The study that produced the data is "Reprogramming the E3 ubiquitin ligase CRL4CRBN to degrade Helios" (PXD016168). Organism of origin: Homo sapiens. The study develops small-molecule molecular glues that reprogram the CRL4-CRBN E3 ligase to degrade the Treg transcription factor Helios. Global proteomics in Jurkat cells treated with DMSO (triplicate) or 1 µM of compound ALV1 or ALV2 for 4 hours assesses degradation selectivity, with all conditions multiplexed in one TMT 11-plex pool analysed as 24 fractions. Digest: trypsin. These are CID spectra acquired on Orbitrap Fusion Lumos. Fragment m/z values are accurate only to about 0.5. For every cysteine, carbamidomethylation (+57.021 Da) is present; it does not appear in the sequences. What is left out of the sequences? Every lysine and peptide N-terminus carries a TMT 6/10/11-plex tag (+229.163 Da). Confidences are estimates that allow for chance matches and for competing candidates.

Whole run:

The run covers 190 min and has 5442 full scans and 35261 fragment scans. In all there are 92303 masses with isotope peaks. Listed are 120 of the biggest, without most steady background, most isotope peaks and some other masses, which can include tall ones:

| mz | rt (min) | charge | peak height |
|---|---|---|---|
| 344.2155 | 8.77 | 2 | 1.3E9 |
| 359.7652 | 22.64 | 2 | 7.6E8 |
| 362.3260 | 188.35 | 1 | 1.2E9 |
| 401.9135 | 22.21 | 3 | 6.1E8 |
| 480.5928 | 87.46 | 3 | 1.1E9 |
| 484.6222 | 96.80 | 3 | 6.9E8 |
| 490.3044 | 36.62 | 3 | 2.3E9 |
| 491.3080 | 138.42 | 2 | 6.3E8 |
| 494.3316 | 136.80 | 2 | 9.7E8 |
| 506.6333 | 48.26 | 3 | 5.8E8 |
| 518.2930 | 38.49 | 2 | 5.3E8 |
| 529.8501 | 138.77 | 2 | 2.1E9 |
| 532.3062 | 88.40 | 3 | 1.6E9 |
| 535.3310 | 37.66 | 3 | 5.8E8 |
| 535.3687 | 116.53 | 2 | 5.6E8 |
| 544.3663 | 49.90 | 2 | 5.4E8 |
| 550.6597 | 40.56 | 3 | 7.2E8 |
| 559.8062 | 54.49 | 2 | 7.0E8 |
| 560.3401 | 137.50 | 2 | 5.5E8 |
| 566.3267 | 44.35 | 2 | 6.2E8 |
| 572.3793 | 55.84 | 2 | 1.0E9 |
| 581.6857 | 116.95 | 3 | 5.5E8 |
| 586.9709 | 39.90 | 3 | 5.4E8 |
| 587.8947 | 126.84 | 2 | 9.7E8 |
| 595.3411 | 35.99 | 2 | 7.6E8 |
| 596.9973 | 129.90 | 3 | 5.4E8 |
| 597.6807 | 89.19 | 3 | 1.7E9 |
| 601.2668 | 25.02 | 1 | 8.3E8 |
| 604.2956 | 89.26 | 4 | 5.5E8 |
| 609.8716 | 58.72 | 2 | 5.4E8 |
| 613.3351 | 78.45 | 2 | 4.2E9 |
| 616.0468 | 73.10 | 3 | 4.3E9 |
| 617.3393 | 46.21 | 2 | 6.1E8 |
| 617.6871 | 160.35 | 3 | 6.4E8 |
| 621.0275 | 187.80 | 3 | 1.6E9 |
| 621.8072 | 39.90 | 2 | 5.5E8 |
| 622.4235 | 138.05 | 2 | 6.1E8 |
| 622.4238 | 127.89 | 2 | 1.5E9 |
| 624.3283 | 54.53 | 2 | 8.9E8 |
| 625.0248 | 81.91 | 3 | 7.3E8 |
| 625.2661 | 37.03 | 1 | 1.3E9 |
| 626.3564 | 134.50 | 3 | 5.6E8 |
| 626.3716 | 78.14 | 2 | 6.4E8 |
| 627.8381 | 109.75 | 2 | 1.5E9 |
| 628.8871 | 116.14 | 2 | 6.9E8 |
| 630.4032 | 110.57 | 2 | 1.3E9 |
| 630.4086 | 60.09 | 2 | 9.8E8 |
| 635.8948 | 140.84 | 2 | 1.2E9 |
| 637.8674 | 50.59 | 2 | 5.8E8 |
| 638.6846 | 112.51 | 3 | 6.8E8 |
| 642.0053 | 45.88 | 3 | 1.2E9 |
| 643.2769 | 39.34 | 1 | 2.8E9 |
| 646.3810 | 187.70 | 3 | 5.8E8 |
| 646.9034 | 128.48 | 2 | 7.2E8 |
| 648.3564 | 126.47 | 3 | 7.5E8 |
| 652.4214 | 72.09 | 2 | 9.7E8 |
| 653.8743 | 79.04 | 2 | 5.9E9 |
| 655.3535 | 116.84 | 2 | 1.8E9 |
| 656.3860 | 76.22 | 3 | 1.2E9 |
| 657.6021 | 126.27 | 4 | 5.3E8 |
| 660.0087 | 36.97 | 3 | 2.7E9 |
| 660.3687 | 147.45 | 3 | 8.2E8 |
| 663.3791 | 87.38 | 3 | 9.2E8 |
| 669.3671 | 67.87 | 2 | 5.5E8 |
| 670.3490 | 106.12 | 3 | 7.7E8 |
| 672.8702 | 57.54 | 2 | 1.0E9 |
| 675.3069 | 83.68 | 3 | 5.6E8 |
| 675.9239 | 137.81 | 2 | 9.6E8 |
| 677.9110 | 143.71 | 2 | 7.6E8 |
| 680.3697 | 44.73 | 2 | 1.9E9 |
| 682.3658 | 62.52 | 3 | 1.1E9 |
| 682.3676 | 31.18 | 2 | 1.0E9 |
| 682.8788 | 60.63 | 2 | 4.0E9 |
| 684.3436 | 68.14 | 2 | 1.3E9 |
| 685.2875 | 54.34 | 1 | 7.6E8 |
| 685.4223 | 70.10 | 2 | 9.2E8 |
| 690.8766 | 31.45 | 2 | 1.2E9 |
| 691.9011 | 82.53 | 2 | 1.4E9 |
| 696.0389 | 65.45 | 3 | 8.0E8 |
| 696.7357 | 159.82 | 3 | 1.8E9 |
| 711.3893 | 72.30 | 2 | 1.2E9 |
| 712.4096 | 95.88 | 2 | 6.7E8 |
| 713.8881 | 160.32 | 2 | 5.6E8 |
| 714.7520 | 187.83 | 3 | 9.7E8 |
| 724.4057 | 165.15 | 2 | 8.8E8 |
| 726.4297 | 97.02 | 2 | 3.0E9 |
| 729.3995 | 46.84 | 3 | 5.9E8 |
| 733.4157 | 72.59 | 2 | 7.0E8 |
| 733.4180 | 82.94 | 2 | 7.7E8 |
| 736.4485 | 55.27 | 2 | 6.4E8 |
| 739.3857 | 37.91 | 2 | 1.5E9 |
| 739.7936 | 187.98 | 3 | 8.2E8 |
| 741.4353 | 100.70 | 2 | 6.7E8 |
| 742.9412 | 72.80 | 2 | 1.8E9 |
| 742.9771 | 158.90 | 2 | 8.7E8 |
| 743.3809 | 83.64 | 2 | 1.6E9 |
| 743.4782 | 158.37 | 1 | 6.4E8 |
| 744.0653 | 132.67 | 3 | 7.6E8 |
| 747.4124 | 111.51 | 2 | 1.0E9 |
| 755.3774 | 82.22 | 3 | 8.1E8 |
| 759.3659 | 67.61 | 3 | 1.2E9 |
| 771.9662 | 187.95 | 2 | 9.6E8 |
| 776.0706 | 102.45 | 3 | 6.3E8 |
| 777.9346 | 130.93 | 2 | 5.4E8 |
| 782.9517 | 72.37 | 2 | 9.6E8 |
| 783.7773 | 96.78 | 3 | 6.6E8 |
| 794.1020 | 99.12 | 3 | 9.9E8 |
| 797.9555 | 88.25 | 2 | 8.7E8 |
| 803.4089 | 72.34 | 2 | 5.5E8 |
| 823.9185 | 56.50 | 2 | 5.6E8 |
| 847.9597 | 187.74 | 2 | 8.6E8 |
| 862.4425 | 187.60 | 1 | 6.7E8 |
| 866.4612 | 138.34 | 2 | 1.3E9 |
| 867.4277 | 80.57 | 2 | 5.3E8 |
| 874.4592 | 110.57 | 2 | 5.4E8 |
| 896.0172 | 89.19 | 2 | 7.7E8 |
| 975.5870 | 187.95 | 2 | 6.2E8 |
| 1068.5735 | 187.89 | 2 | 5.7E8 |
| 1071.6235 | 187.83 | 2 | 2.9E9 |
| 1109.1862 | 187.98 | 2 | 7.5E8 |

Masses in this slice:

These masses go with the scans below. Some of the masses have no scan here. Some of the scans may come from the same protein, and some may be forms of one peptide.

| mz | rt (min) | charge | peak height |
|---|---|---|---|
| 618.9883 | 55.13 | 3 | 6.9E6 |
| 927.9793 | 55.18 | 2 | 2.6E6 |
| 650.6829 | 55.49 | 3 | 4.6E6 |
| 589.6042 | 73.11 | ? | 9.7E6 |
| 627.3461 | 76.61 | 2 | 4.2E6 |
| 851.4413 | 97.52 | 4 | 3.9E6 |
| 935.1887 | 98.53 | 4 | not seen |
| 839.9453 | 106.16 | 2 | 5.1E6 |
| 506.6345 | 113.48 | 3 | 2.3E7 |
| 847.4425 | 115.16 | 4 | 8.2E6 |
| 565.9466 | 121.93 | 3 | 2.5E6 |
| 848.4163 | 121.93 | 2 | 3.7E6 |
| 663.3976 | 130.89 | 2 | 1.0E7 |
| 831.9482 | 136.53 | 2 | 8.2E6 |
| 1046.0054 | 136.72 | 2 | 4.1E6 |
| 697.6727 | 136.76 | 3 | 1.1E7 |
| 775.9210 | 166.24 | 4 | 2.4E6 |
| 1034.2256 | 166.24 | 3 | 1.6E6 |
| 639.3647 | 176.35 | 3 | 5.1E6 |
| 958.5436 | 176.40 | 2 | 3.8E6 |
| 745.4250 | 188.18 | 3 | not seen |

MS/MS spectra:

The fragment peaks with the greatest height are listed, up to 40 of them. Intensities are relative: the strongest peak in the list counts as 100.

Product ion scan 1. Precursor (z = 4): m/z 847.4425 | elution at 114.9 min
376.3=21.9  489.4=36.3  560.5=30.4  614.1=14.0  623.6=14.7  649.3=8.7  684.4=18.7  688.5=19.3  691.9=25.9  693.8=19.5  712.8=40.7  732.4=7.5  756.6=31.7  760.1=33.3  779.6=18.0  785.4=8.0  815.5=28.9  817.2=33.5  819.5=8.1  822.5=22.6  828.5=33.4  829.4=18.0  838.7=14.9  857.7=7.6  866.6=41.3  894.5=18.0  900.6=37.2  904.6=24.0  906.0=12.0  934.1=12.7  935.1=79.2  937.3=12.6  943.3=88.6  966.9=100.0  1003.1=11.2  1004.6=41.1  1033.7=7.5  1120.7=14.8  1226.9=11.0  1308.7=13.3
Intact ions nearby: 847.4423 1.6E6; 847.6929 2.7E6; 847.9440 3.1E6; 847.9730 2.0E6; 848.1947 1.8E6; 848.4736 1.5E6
Match: PVPSYIQRPDYADHPLGMSESEQALK 99%
Peak labels:
| m/z | ion |
|---|---|
| 966.9 | b24^3+ |
| 943.3 | b23^3+ |
| 935.1 | b14^2+ |
| 866.6 | b13^2+ |
| 1004.6 | b25^3+ |
| 712.8 | b17^3+ |
| 900.6 | b22^3+ |
| 489.4 | y2 |
| 828.5 | y13^2+ |
| 760.1 | y12^2+ |
| 756.6 | b18^3+ |
| 560.5 | y3 |
| 691.9 | b10^2+ |
| 904.6 | y6 |
| 376.3 | y1 |
| 693.8 | b16^3+ |
| 688.5 | y4 |
| 1120.7 | y8 |
| 1308.7 | y10 |
| 1003.1 | y16^2+ |
| 819.5 | y13-18^2+ |
| 1033.7 | y7 |

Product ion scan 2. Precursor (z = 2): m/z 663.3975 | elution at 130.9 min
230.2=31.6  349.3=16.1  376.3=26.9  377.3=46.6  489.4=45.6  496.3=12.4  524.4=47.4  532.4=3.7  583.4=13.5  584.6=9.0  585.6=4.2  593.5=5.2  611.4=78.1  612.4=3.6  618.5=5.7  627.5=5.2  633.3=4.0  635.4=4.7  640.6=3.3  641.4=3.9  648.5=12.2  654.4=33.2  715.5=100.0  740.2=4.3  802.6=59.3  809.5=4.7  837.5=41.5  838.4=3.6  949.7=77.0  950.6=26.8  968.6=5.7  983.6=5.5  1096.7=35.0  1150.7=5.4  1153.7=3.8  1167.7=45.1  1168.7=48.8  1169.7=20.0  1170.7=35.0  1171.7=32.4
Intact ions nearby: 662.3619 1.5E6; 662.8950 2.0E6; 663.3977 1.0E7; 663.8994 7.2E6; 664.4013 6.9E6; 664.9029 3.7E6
Match: FFSPELK 99%
Peak labels:
| m/z | ion |
|---|---|
| 715.5 | y4 |
| 611.4 | b3 |
| 949.7 | y6 |
| 802.6 | y5 |
| 524.4 | b2 |
| 377.3 | b1 |
| 489.4 | y2 |
| 837.5 | b5 |
| 654.4 | p-18^2+ |
| 376.3 | y1 |
| 950.6 | b6 |
| 349.3 | a1 |
| 583.4 | a3 |
| 496.3 | a2 |
| 618.5 | y3 |
| 593.5 | b3-18 |
| 809.5 | a5 |
| 612.4 | b3 M+1 |
| 838.4 | b5 M+1 |

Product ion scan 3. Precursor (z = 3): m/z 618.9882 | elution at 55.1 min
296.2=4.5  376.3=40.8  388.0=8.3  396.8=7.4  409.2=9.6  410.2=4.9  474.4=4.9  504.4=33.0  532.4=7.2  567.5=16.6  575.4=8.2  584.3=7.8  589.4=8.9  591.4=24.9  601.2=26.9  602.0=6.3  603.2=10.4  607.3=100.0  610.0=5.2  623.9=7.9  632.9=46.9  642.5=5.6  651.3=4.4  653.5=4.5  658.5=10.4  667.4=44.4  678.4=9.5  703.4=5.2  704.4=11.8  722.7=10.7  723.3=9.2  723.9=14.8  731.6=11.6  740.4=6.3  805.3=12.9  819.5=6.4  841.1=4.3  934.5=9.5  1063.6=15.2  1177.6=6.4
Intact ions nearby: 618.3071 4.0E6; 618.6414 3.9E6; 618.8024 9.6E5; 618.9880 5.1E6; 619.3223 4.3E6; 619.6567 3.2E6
Match: VFVEDDENSSQK 99%
Peak labels:
| m/z | ion |
|---|---|
| 632.9 | b9^2+ |
| 667.4 | b10-18^2+ |
| 376.3 | y1 |
| 504.4 | y2 |
| 591.4 | y3 |
| 1063.6 | b7 |
| 704.4 | b4 |
| 731.6 | b11-18^2+ |
| 934.5 | b6 |
| 678.4 | y4 |
| 589.4 | b8^2+ |
| 575.4 | b3 |
| 623.9 | b9-18^2+ |
| 396.8 | y5^2+ |
| 532.4 | b7^2+ |
| 819.5 | b5 |
| 1177.6 | b8 |
| 740.4 | b11^2+ |
| 296.2 | y3^2+ |

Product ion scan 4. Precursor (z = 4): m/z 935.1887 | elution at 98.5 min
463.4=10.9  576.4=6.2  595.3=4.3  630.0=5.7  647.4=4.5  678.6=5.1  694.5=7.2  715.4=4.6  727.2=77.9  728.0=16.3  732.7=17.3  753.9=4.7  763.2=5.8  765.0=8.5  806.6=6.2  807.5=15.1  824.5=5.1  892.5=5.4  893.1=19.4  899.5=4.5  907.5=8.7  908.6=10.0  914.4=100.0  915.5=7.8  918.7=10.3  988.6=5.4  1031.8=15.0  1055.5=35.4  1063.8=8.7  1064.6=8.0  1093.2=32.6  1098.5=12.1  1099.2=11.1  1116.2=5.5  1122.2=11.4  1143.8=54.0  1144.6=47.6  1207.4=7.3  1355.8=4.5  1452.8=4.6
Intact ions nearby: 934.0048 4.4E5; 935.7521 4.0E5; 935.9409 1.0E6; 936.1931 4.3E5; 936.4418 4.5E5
Match: TLTHEHLAM(ox)TFDCCYCPPPPCQEAISK 90%
Peak labels:
| m/z | ion |
|---|---|
| 727.2 | y11^2+ |
| 1143.8 | b16^2+ |
| 893.1 | b13-18^2+ |
| 1099.2 | y25^3+ |
| 463.4 | y2 |
| 1063.8 | b15^2+ |
| 576.4 | y3 |
| 630.0 | y9^2+ |
| 678.6 | y10^2+ |
| 1452.8 | y11 |
| 1355.8 | y10 |
| 647.4 | y4 |

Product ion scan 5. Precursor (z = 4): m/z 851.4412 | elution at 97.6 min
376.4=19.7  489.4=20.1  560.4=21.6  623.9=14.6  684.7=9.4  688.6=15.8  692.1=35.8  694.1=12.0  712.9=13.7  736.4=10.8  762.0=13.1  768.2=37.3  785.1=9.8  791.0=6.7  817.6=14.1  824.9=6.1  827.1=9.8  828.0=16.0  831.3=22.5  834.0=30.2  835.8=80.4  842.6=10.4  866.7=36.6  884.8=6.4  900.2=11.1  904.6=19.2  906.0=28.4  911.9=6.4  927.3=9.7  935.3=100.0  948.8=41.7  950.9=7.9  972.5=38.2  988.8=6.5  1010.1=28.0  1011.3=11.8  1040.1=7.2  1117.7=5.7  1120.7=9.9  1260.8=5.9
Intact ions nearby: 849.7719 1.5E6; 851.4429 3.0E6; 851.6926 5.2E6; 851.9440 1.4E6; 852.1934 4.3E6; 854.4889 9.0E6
Compared with scan 1, the neutral mass is about 15.99 Da heavier. Recurring here: scan 1's b14^2+, b16^3+, y1, y2, y3, y4, y6 and y8. Shifted by that mass, divided by the ion's charge: scan 1's b18^3+ to 762.0, b22^3+ to 906.0, b23^3+ to 948.8, b24^3+ to 972.5, b25^3+ to 1010.1.
Match: PVPSYIQRPDYADHPLGM(ox)SESEQALK 99%
Peak labels:
| m/z | ion |
|---|---|
| 935.3 | b14^2+ |
| 948.8 | b23^3+ |
| 972.5 | b24^3+ |
| 768.2 | y12^2+ |
| 866.7 | b13^2+ |
| 692.1 | b10^2+ |
| 834.0 | b20^3+ |
| 906.0 | b22^3+ |
| 1010.1 | b25^3+ |
| 560.4 | y3 |
| 489.4 | y2 |
| 376.4 | y1 |
| 904.6 | y6 |
| 688.6 | y4 |
| 623.9 | b14^3+ |
| 817.6 | y5 |
| 712.9 | y17^3+ or b17^3+ |
| 762.0 | b18^3+ |
| 694.1 | b16^3+ |
| 1120.7 | y8 |
| 1040.1 | b16^2+ |

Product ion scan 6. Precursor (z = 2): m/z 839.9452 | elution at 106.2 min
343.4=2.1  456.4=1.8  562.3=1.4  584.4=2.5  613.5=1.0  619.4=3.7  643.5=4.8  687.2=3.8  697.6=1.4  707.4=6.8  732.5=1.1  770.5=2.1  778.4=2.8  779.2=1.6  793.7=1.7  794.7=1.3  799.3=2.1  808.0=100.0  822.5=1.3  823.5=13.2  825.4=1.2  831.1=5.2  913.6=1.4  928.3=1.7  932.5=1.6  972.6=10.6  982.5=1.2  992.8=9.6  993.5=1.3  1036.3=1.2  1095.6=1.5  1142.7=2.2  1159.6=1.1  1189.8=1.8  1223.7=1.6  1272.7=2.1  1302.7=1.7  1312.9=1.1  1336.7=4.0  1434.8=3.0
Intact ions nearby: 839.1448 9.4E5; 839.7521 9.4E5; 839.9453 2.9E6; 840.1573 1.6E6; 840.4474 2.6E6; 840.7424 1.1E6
Match: IIQLCDGIM(ox)ASGR 99%
Peak labels:
| m/z | ion |
|---|---|
| 972.6 | b6 |
| 707.4 | y7 |
| 831.1 | p-18^2+ |
| 1336.7 | y12 |
| 584.4 | b3 |
| 1142.7 | b8 |
| 343.4 | b1 |
| 1272.7 | b9-17 |
| 456.4 | b2 |
| 697.6 | b4 |

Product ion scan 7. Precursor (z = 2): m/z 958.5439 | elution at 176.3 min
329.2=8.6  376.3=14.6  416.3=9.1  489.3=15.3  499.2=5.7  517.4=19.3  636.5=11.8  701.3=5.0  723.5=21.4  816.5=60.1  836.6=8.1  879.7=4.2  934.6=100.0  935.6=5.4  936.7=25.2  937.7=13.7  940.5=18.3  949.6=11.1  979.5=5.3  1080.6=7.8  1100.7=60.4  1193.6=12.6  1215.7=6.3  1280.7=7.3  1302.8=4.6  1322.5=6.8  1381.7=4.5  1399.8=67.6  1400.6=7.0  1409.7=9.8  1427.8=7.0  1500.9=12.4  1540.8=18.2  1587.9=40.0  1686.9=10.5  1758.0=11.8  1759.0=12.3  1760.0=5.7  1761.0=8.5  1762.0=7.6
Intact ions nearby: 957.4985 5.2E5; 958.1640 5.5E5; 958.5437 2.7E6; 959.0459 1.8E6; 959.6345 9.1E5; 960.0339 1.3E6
Match: VSTPSDYTLSFLK 99%
Peak labels:
| m/z | ion |
|---|---|
| 1399.8 | y10 |
| 1100.7 | y7 |
| 816.5 | b6 |
| 1587.9 | y12 |
| 723.5 | y4 |
| 517.4 | b3 |
| 1540.8 | b12 |
| 489.3 | a3 or y2 |
| 376.3 | y1 |
| 937.7 | y6 |
| 1193.6 | b9 |
| 1500.9 | y11 |
| 636.5 | y3 |
| 949.6 | p-18^2+ |
| 1409.7 | b11-18 |
| 416.3 | b2 |
| 329.2 | b1 |
| 836.6 | y5 |
| 1080.6 | b8 |
| 1280.7 | b10 |
| 1400.6 | y10 M+1 |
| 1427.8 | b11 |
| 1215.7 | y8 |
| 499.2 | b3-18 |
| 979.5 | b7 |
| 701.3 | b5 |
| 1302.8 | y9 |
| 1381.7 | y10-18 |

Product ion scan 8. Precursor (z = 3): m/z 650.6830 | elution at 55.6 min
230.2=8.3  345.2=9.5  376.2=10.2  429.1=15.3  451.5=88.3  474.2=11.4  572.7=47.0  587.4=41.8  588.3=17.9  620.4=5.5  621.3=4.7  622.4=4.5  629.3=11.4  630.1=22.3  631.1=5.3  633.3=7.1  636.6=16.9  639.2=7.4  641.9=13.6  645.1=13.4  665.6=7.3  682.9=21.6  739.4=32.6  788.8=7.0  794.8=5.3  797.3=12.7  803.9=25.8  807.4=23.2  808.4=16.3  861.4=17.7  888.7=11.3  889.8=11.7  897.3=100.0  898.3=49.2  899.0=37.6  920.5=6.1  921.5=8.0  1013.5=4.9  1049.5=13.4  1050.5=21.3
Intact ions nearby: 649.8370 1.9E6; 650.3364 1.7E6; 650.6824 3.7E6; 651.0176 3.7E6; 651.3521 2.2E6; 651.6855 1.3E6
Match: DEFGELEGTRPNK 99%
Peak labels:
| m/z | ion |
|---|---|
| 451.5 | y6^2+ |
| 572.7 | y8^2+ |
| 587.4 | y3 |
| 739.4 | y11^2+ |
| 803.9 | y12^2+ |
| 807.4 | b5 |
| 588.3 | y3 M+1 |
| 1049.5 | b7 |
| 645.1 | p-18^3+ |
| 474.2 | b2 |
| 376.2 | y1 |
| 345.2 | b1 |
| 665.6 | y10^2+ |
| 920.5 | b6 |
| 1013.5 | y7-17 |

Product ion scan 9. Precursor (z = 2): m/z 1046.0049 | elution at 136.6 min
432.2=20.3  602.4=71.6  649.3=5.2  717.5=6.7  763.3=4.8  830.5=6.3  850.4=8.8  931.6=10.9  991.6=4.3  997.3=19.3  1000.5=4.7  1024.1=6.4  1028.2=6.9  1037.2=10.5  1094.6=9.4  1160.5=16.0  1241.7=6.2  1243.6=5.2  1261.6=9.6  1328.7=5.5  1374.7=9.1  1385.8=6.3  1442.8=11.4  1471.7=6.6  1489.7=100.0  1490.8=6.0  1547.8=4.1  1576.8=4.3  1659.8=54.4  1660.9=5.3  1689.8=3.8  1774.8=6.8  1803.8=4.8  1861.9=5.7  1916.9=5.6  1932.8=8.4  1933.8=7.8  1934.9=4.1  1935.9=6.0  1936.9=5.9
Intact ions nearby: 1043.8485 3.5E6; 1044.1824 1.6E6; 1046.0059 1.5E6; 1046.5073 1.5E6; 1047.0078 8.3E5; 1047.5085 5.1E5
Match: SDGCGGSFYTLDSLNLR 99%
Peak labels:
| m/z | ion |
|---|---|
| 1489.7 | b12 |
| 602.4 | y5 |
| 1659.8 | y15 |
| 432.2 | b2 |
| 1160.5 | b9 |
| 1442.8 | y13 |
| 931.6 | y8 |
| 1037.2 | p-18^2+ |
| 1261.6 | b10 |
| 1094.6 | y9 |
| 1374.7 | b11 |
| 850.4 | b7 |
| 1774.8 | y16 |
| 717.5 | y6 |
| 1471.7 | b12-18 |
| 1385.8 | y12 |
| 830.5 | y7 |
| 1241.7 | y10 |
| 1490.8 | b12 M+1 |
| 1916.9 | b16 |
| 1328.7 | y11 |
| 1660.9 | y15 M+1 |
| 1243.6 | b10-18 |
| 649.3 | b4 |
| 1803.8 | b15 |
| 763.3 | b6 |
| 1576.8 | b13 |
| 1689.8 | b14 |

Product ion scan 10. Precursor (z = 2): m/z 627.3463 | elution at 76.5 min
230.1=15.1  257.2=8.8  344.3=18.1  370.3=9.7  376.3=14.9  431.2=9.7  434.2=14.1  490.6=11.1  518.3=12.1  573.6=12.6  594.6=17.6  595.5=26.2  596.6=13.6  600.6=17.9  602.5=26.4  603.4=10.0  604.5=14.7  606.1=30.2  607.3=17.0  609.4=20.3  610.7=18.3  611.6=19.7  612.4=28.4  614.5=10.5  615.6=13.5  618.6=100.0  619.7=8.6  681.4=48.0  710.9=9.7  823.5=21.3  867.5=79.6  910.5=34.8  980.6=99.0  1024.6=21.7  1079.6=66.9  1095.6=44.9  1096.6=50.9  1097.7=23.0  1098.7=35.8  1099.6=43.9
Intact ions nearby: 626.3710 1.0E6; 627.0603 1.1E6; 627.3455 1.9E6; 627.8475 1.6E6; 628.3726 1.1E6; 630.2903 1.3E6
Match: NSSYWLVR 99%
Peak labels:
| m/z | ion |
|---|---|
| 618.6 | p-18^2+ |
| 980.6 | b6 |
| 867.5 | b5 |
| 1079.6 | b7 |
| 681.4 | b4 |
| 910.5 | y7 |
| 823.5 | y6 |
| 344.3 | b1 |
| 518.3 | b3 |
| 370.3 | y3-17 |
| 431.2 | b2 |
| 257.2 | y2-17 |

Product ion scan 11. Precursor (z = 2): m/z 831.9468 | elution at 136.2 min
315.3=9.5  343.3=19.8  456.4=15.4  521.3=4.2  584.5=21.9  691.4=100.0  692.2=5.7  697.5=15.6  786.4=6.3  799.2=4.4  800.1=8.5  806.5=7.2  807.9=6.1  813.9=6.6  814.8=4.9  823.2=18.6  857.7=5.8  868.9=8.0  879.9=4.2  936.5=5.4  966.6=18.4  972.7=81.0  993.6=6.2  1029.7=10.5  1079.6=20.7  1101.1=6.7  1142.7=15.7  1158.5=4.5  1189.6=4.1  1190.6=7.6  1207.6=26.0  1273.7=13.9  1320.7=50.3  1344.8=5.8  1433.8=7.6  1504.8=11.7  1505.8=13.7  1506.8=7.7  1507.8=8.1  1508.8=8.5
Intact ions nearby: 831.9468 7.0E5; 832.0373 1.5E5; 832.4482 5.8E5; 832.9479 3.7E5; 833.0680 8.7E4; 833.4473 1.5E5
Relative to scan 6, the neutral mass is about 16.00 Da lighter. Recurring here: scan 6's b1, b2, b3, b4, b6 and b8. Shifted by that mass: scan 6's y7 to 691.4, y12 to 1320.7.
Match: IIQLCDGIMASGR 99%
Peak labels:
| m/z | ion |
|---|---|
| 691.4 | y7 |
| 972.7 | b6 |
| 1320.7 | y12 |
| 1207.6 | y11 |
| 584.5 | b3 |
| 1079.6 | y10 |
| 343.3 | b1 |
| 823.2 | p-18^2+ |
| 966.6 | y9 |
| 1142.7 | b8 |
| 697.5 | b4 |
| 456.4 | b2 |
| 1273.7 | b9 |
| 1029.7 | b7 |
| 315.3 | a1 |
| 1190.6 | y11-17 |
| 806.5 | y8 |
| 1344.8 | b10 |
| 857.7 | b5 |
| 692.2 | y7 M+1 |
| 521.3 | y5 |
| 1189.6 | y11-18 |

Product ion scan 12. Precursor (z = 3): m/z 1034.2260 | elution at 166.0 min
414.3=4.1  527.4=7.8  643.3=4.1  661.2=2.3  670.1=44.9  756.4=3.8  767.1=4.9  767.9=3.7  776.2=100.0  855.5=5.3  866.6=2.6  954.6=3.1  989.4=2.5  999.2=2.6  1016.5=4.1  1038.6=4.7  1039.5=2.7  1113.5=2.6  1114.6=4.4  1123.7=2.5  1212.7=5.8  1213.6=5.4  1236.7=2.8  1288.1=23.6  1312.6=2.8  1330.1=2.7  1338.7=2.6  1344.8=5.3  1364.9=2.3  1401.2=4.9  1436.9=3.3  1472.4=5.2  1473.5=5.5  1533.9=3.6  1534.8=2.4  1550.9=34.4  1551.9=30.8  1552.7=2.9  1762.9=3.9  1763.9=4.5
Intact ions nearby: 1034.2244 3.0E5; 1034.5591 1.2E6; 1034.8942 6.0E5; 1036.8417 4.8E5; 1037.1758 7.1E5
Match: ALLPLEQELQADPDSGRPLQGSLGPGGR 90%
Peak labels:
| m/z | ion |
|---|---|
| 776.2 | y16^2+ |
| 670.1 | y14^2+ |
| 1550.9 | b12 or y16 |
| 1288.1 | y25^2+ |
| 527.4 | b3 |
| 1038.6 | y11 |
| 1763.9 | b14 M+1 |
| 643.3 | y7 |
| 414.3 | b2 |
| 1762.9 | b14 |
| 1236.7 | b9 |
| 1039.5 | y11 M+1 |
| 866.6 | b6 |
| 1338.7 | y14 |
| 1123.7 | b8 |
| 989.4 | y20^2+ |
| 1364.9 | b10 |

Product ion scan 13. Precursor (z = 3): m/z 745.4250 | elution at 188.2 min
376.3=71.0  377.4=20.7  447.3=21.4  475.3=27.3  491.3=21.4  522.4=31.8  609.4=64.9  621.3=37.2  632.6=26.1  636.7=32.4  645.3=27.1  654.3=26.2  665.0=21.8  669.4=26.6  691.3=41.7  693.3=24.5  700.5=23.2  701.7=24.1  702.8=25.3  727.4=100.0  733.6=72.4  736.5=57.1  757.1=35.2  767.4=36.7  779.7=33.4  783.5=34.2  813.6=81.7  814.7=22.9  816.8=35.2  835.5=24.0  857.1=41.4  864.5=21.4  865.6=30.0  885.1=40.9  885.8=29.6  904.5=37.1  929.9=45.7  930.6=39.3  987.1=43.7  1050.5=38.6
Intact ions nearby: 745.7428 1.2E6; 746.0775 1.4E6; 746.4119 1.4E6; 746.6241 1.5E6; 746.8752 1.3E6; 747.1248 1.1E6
Match: LSPSAASDAVLSALLSIFSR 60%; alternatively other 40%
Peak labels:
| m/z | ion |
|---|---|
| 813.6 | b15^2+ |
| 609.4 | y5 |
| 987.1 | b18^2+ |
| 857.1 | b16^2+ |
| 621.3 | b11^2+ |
| 904.5 | b17-18^2+ |
| 757.1 | b14^2+ |
| 522.4 | y4 |
| 835.5 | y7 |
| 700.5 | b13^2+ |
| 665.0 | b12^2+ |

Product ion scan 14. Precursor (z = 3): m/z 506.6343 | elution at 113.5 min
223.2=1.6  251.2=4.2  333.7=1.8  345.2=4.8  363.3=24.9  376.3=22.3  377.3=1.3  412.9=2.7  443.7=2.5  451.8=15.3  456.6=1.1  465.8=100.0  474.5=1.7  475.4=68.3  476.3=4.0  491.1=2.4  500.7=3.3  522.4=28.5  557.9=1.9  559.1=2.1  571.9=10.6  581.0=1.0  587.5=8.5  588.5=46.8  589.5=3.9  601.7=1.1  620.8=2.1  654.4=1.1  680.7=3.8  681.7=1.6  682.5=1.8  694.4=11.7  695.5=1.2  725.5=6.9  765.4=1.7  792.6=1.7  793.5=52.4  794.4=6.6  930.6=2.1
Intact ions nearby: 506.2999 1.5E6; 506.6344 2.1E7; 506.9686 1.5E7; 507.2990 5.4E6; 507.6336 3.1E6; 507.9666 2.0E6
Match: DWYVHLVK 99%
Peak labels:
| m/z | ion |
|---|---|
| 465.8 | b5^2+ |
| 475.4 | y2 |
| 793.5 | b4 |
| 588.5 | y3 |
| 522.4 | b6^2+ |
| 363.3 | y4^2+ |
| 376.3 | y1 |
| 694.4 | b3 |
| 571.9 | b7^2+ |
| 587.5 | y7^2+ |
| 725.5 | y4 |
| 794.4 | b4 M+1 |
| 345.2 | b1 |
| 476.3 | y2 M+1 |
| 589.5 | y3 M+1 |
| 500.7 | p-18^3+ |
| 412.9 | y5^2+ |
| 930.6 | b5 |
| 377.3 | y1 M+1 |
| 695.5 | b3 M+1 |

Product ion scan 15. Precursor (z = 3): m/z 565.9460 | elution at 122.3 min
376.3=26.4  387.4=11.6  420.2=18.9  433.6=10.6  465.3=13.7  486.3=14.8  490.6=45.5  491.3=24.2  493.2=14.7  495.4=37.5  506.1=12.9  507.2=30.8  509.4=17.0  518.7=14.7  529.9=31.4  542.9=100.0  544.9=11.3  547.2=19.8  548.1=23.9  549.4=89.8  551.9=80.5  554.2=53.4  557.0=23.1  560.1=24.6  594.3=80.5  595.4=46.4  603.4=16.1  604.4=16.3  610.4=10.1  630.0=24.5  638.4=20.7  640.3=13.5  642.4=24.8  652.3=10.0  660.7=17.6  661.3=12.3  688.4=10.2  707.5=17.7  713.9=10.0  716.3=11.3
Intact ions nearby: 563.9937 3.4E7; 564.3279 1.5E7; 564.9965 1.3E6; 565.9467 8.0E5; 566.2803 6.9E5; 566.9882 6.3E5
Match: SDPLMDTLSSMNR 90%
Peak labels:
| m/z | ion |
|---|---|
| 542.9 | b8-18^2+ |
| 594.3 | y5 |
| 551.9 | b8^2+ |
| 495.4 | b7^2+ |
| 507.2 | y4 |
| 642.4 | b4 |
| 420.2 | y3 |
| 707.5 | y6 |

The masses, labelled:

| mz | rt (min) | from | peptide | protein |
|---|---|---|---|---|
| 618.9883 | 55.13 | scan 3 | VFVEDDENSSQK | ZBTB21 |
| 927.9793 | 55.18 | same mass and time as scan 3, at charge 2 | VFVEDDENSSQK | ZBTB21 |
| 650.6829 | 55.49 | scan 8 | DEFGELEGTRPNK | ZBTB21 |
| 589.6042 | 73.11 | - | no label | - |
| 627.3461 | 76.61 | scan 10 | NSSYWLVR | HTT |
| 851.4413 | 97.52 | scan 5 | PVPSYIQRPDYADHPLGM(ox)SESEQALK | METAP1 |
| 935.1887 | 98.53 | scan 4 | TLTHEHLAM(ox)TFDCCYCPPPPCQEAISK | PTER |
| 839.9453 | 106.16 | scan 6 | IIQLCDGIM(ox)ASGR | HTT |
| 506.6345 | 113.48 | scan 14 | DWYVHLVK | HTT |
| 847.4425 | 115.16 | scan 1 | PVPSYIQRPDYADHPLGMSESEQALK | METAP1 |
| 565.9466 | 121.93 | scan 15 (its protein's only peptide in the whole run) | SDPLMDTLSSMNR | UBR7 (rests on one peptide) |
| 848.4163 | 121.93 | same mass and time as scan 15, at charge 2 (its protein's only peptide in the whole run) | SDPLMDTLSSMNR | UBR7 (rests on one peptide) |
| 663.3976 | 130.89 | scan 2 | FFSPELK | ZBTB21 |
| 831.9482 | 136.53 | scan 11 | IIQLCDGIMASGR | HTT |
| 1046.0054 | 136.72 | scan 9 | SDGCGGSFYTLDSLNLR | HTT |
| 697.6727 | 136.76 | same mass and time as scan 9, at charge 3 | SDGCGGSFYTLDSLNLR | HTT |
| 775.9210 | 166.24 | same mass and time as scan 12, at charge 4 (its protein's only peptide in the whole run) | ALLPLEQELQADPDSGRPLQGSLGPGGR | PEX10 (rests on one peptide) |
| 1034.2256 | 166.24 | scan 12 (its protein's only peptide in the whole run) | ALLPLEQELQADPDSGRPLQGSLGPGGR | PEX10 (rests on one peptide) |
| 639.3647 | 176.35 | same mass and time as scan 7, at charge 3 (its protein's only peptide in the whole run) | VSTPSDYTLSFLK | MEN1 (rests on one peptide) |
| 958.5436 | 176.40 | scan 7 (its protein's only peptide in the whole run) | VSTPSDYTLSFLK | MEN1 (rests on one peptide) |
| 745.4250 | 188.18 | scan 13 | LSPSAASDAVLSALLSIFSR (uncertain) | INTS1, if the peptide is right |

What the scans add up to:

- Scans 2, 3 and 8: 3 peptides of Zinc finger and BTB domain-containing protein 21 (ZBTB21, Q9ULJ3). These scans cover residues 135-146, 532-544 and 757-763 of its 1066 residues.
- Scans 6, 9, 10, 11 and 14: 4 peptides of Huntingtin (HTT, P42858). These scans cover residues 858-865, 1520-1532, 1805-1821 and 2098-2105 of its 3142 residues.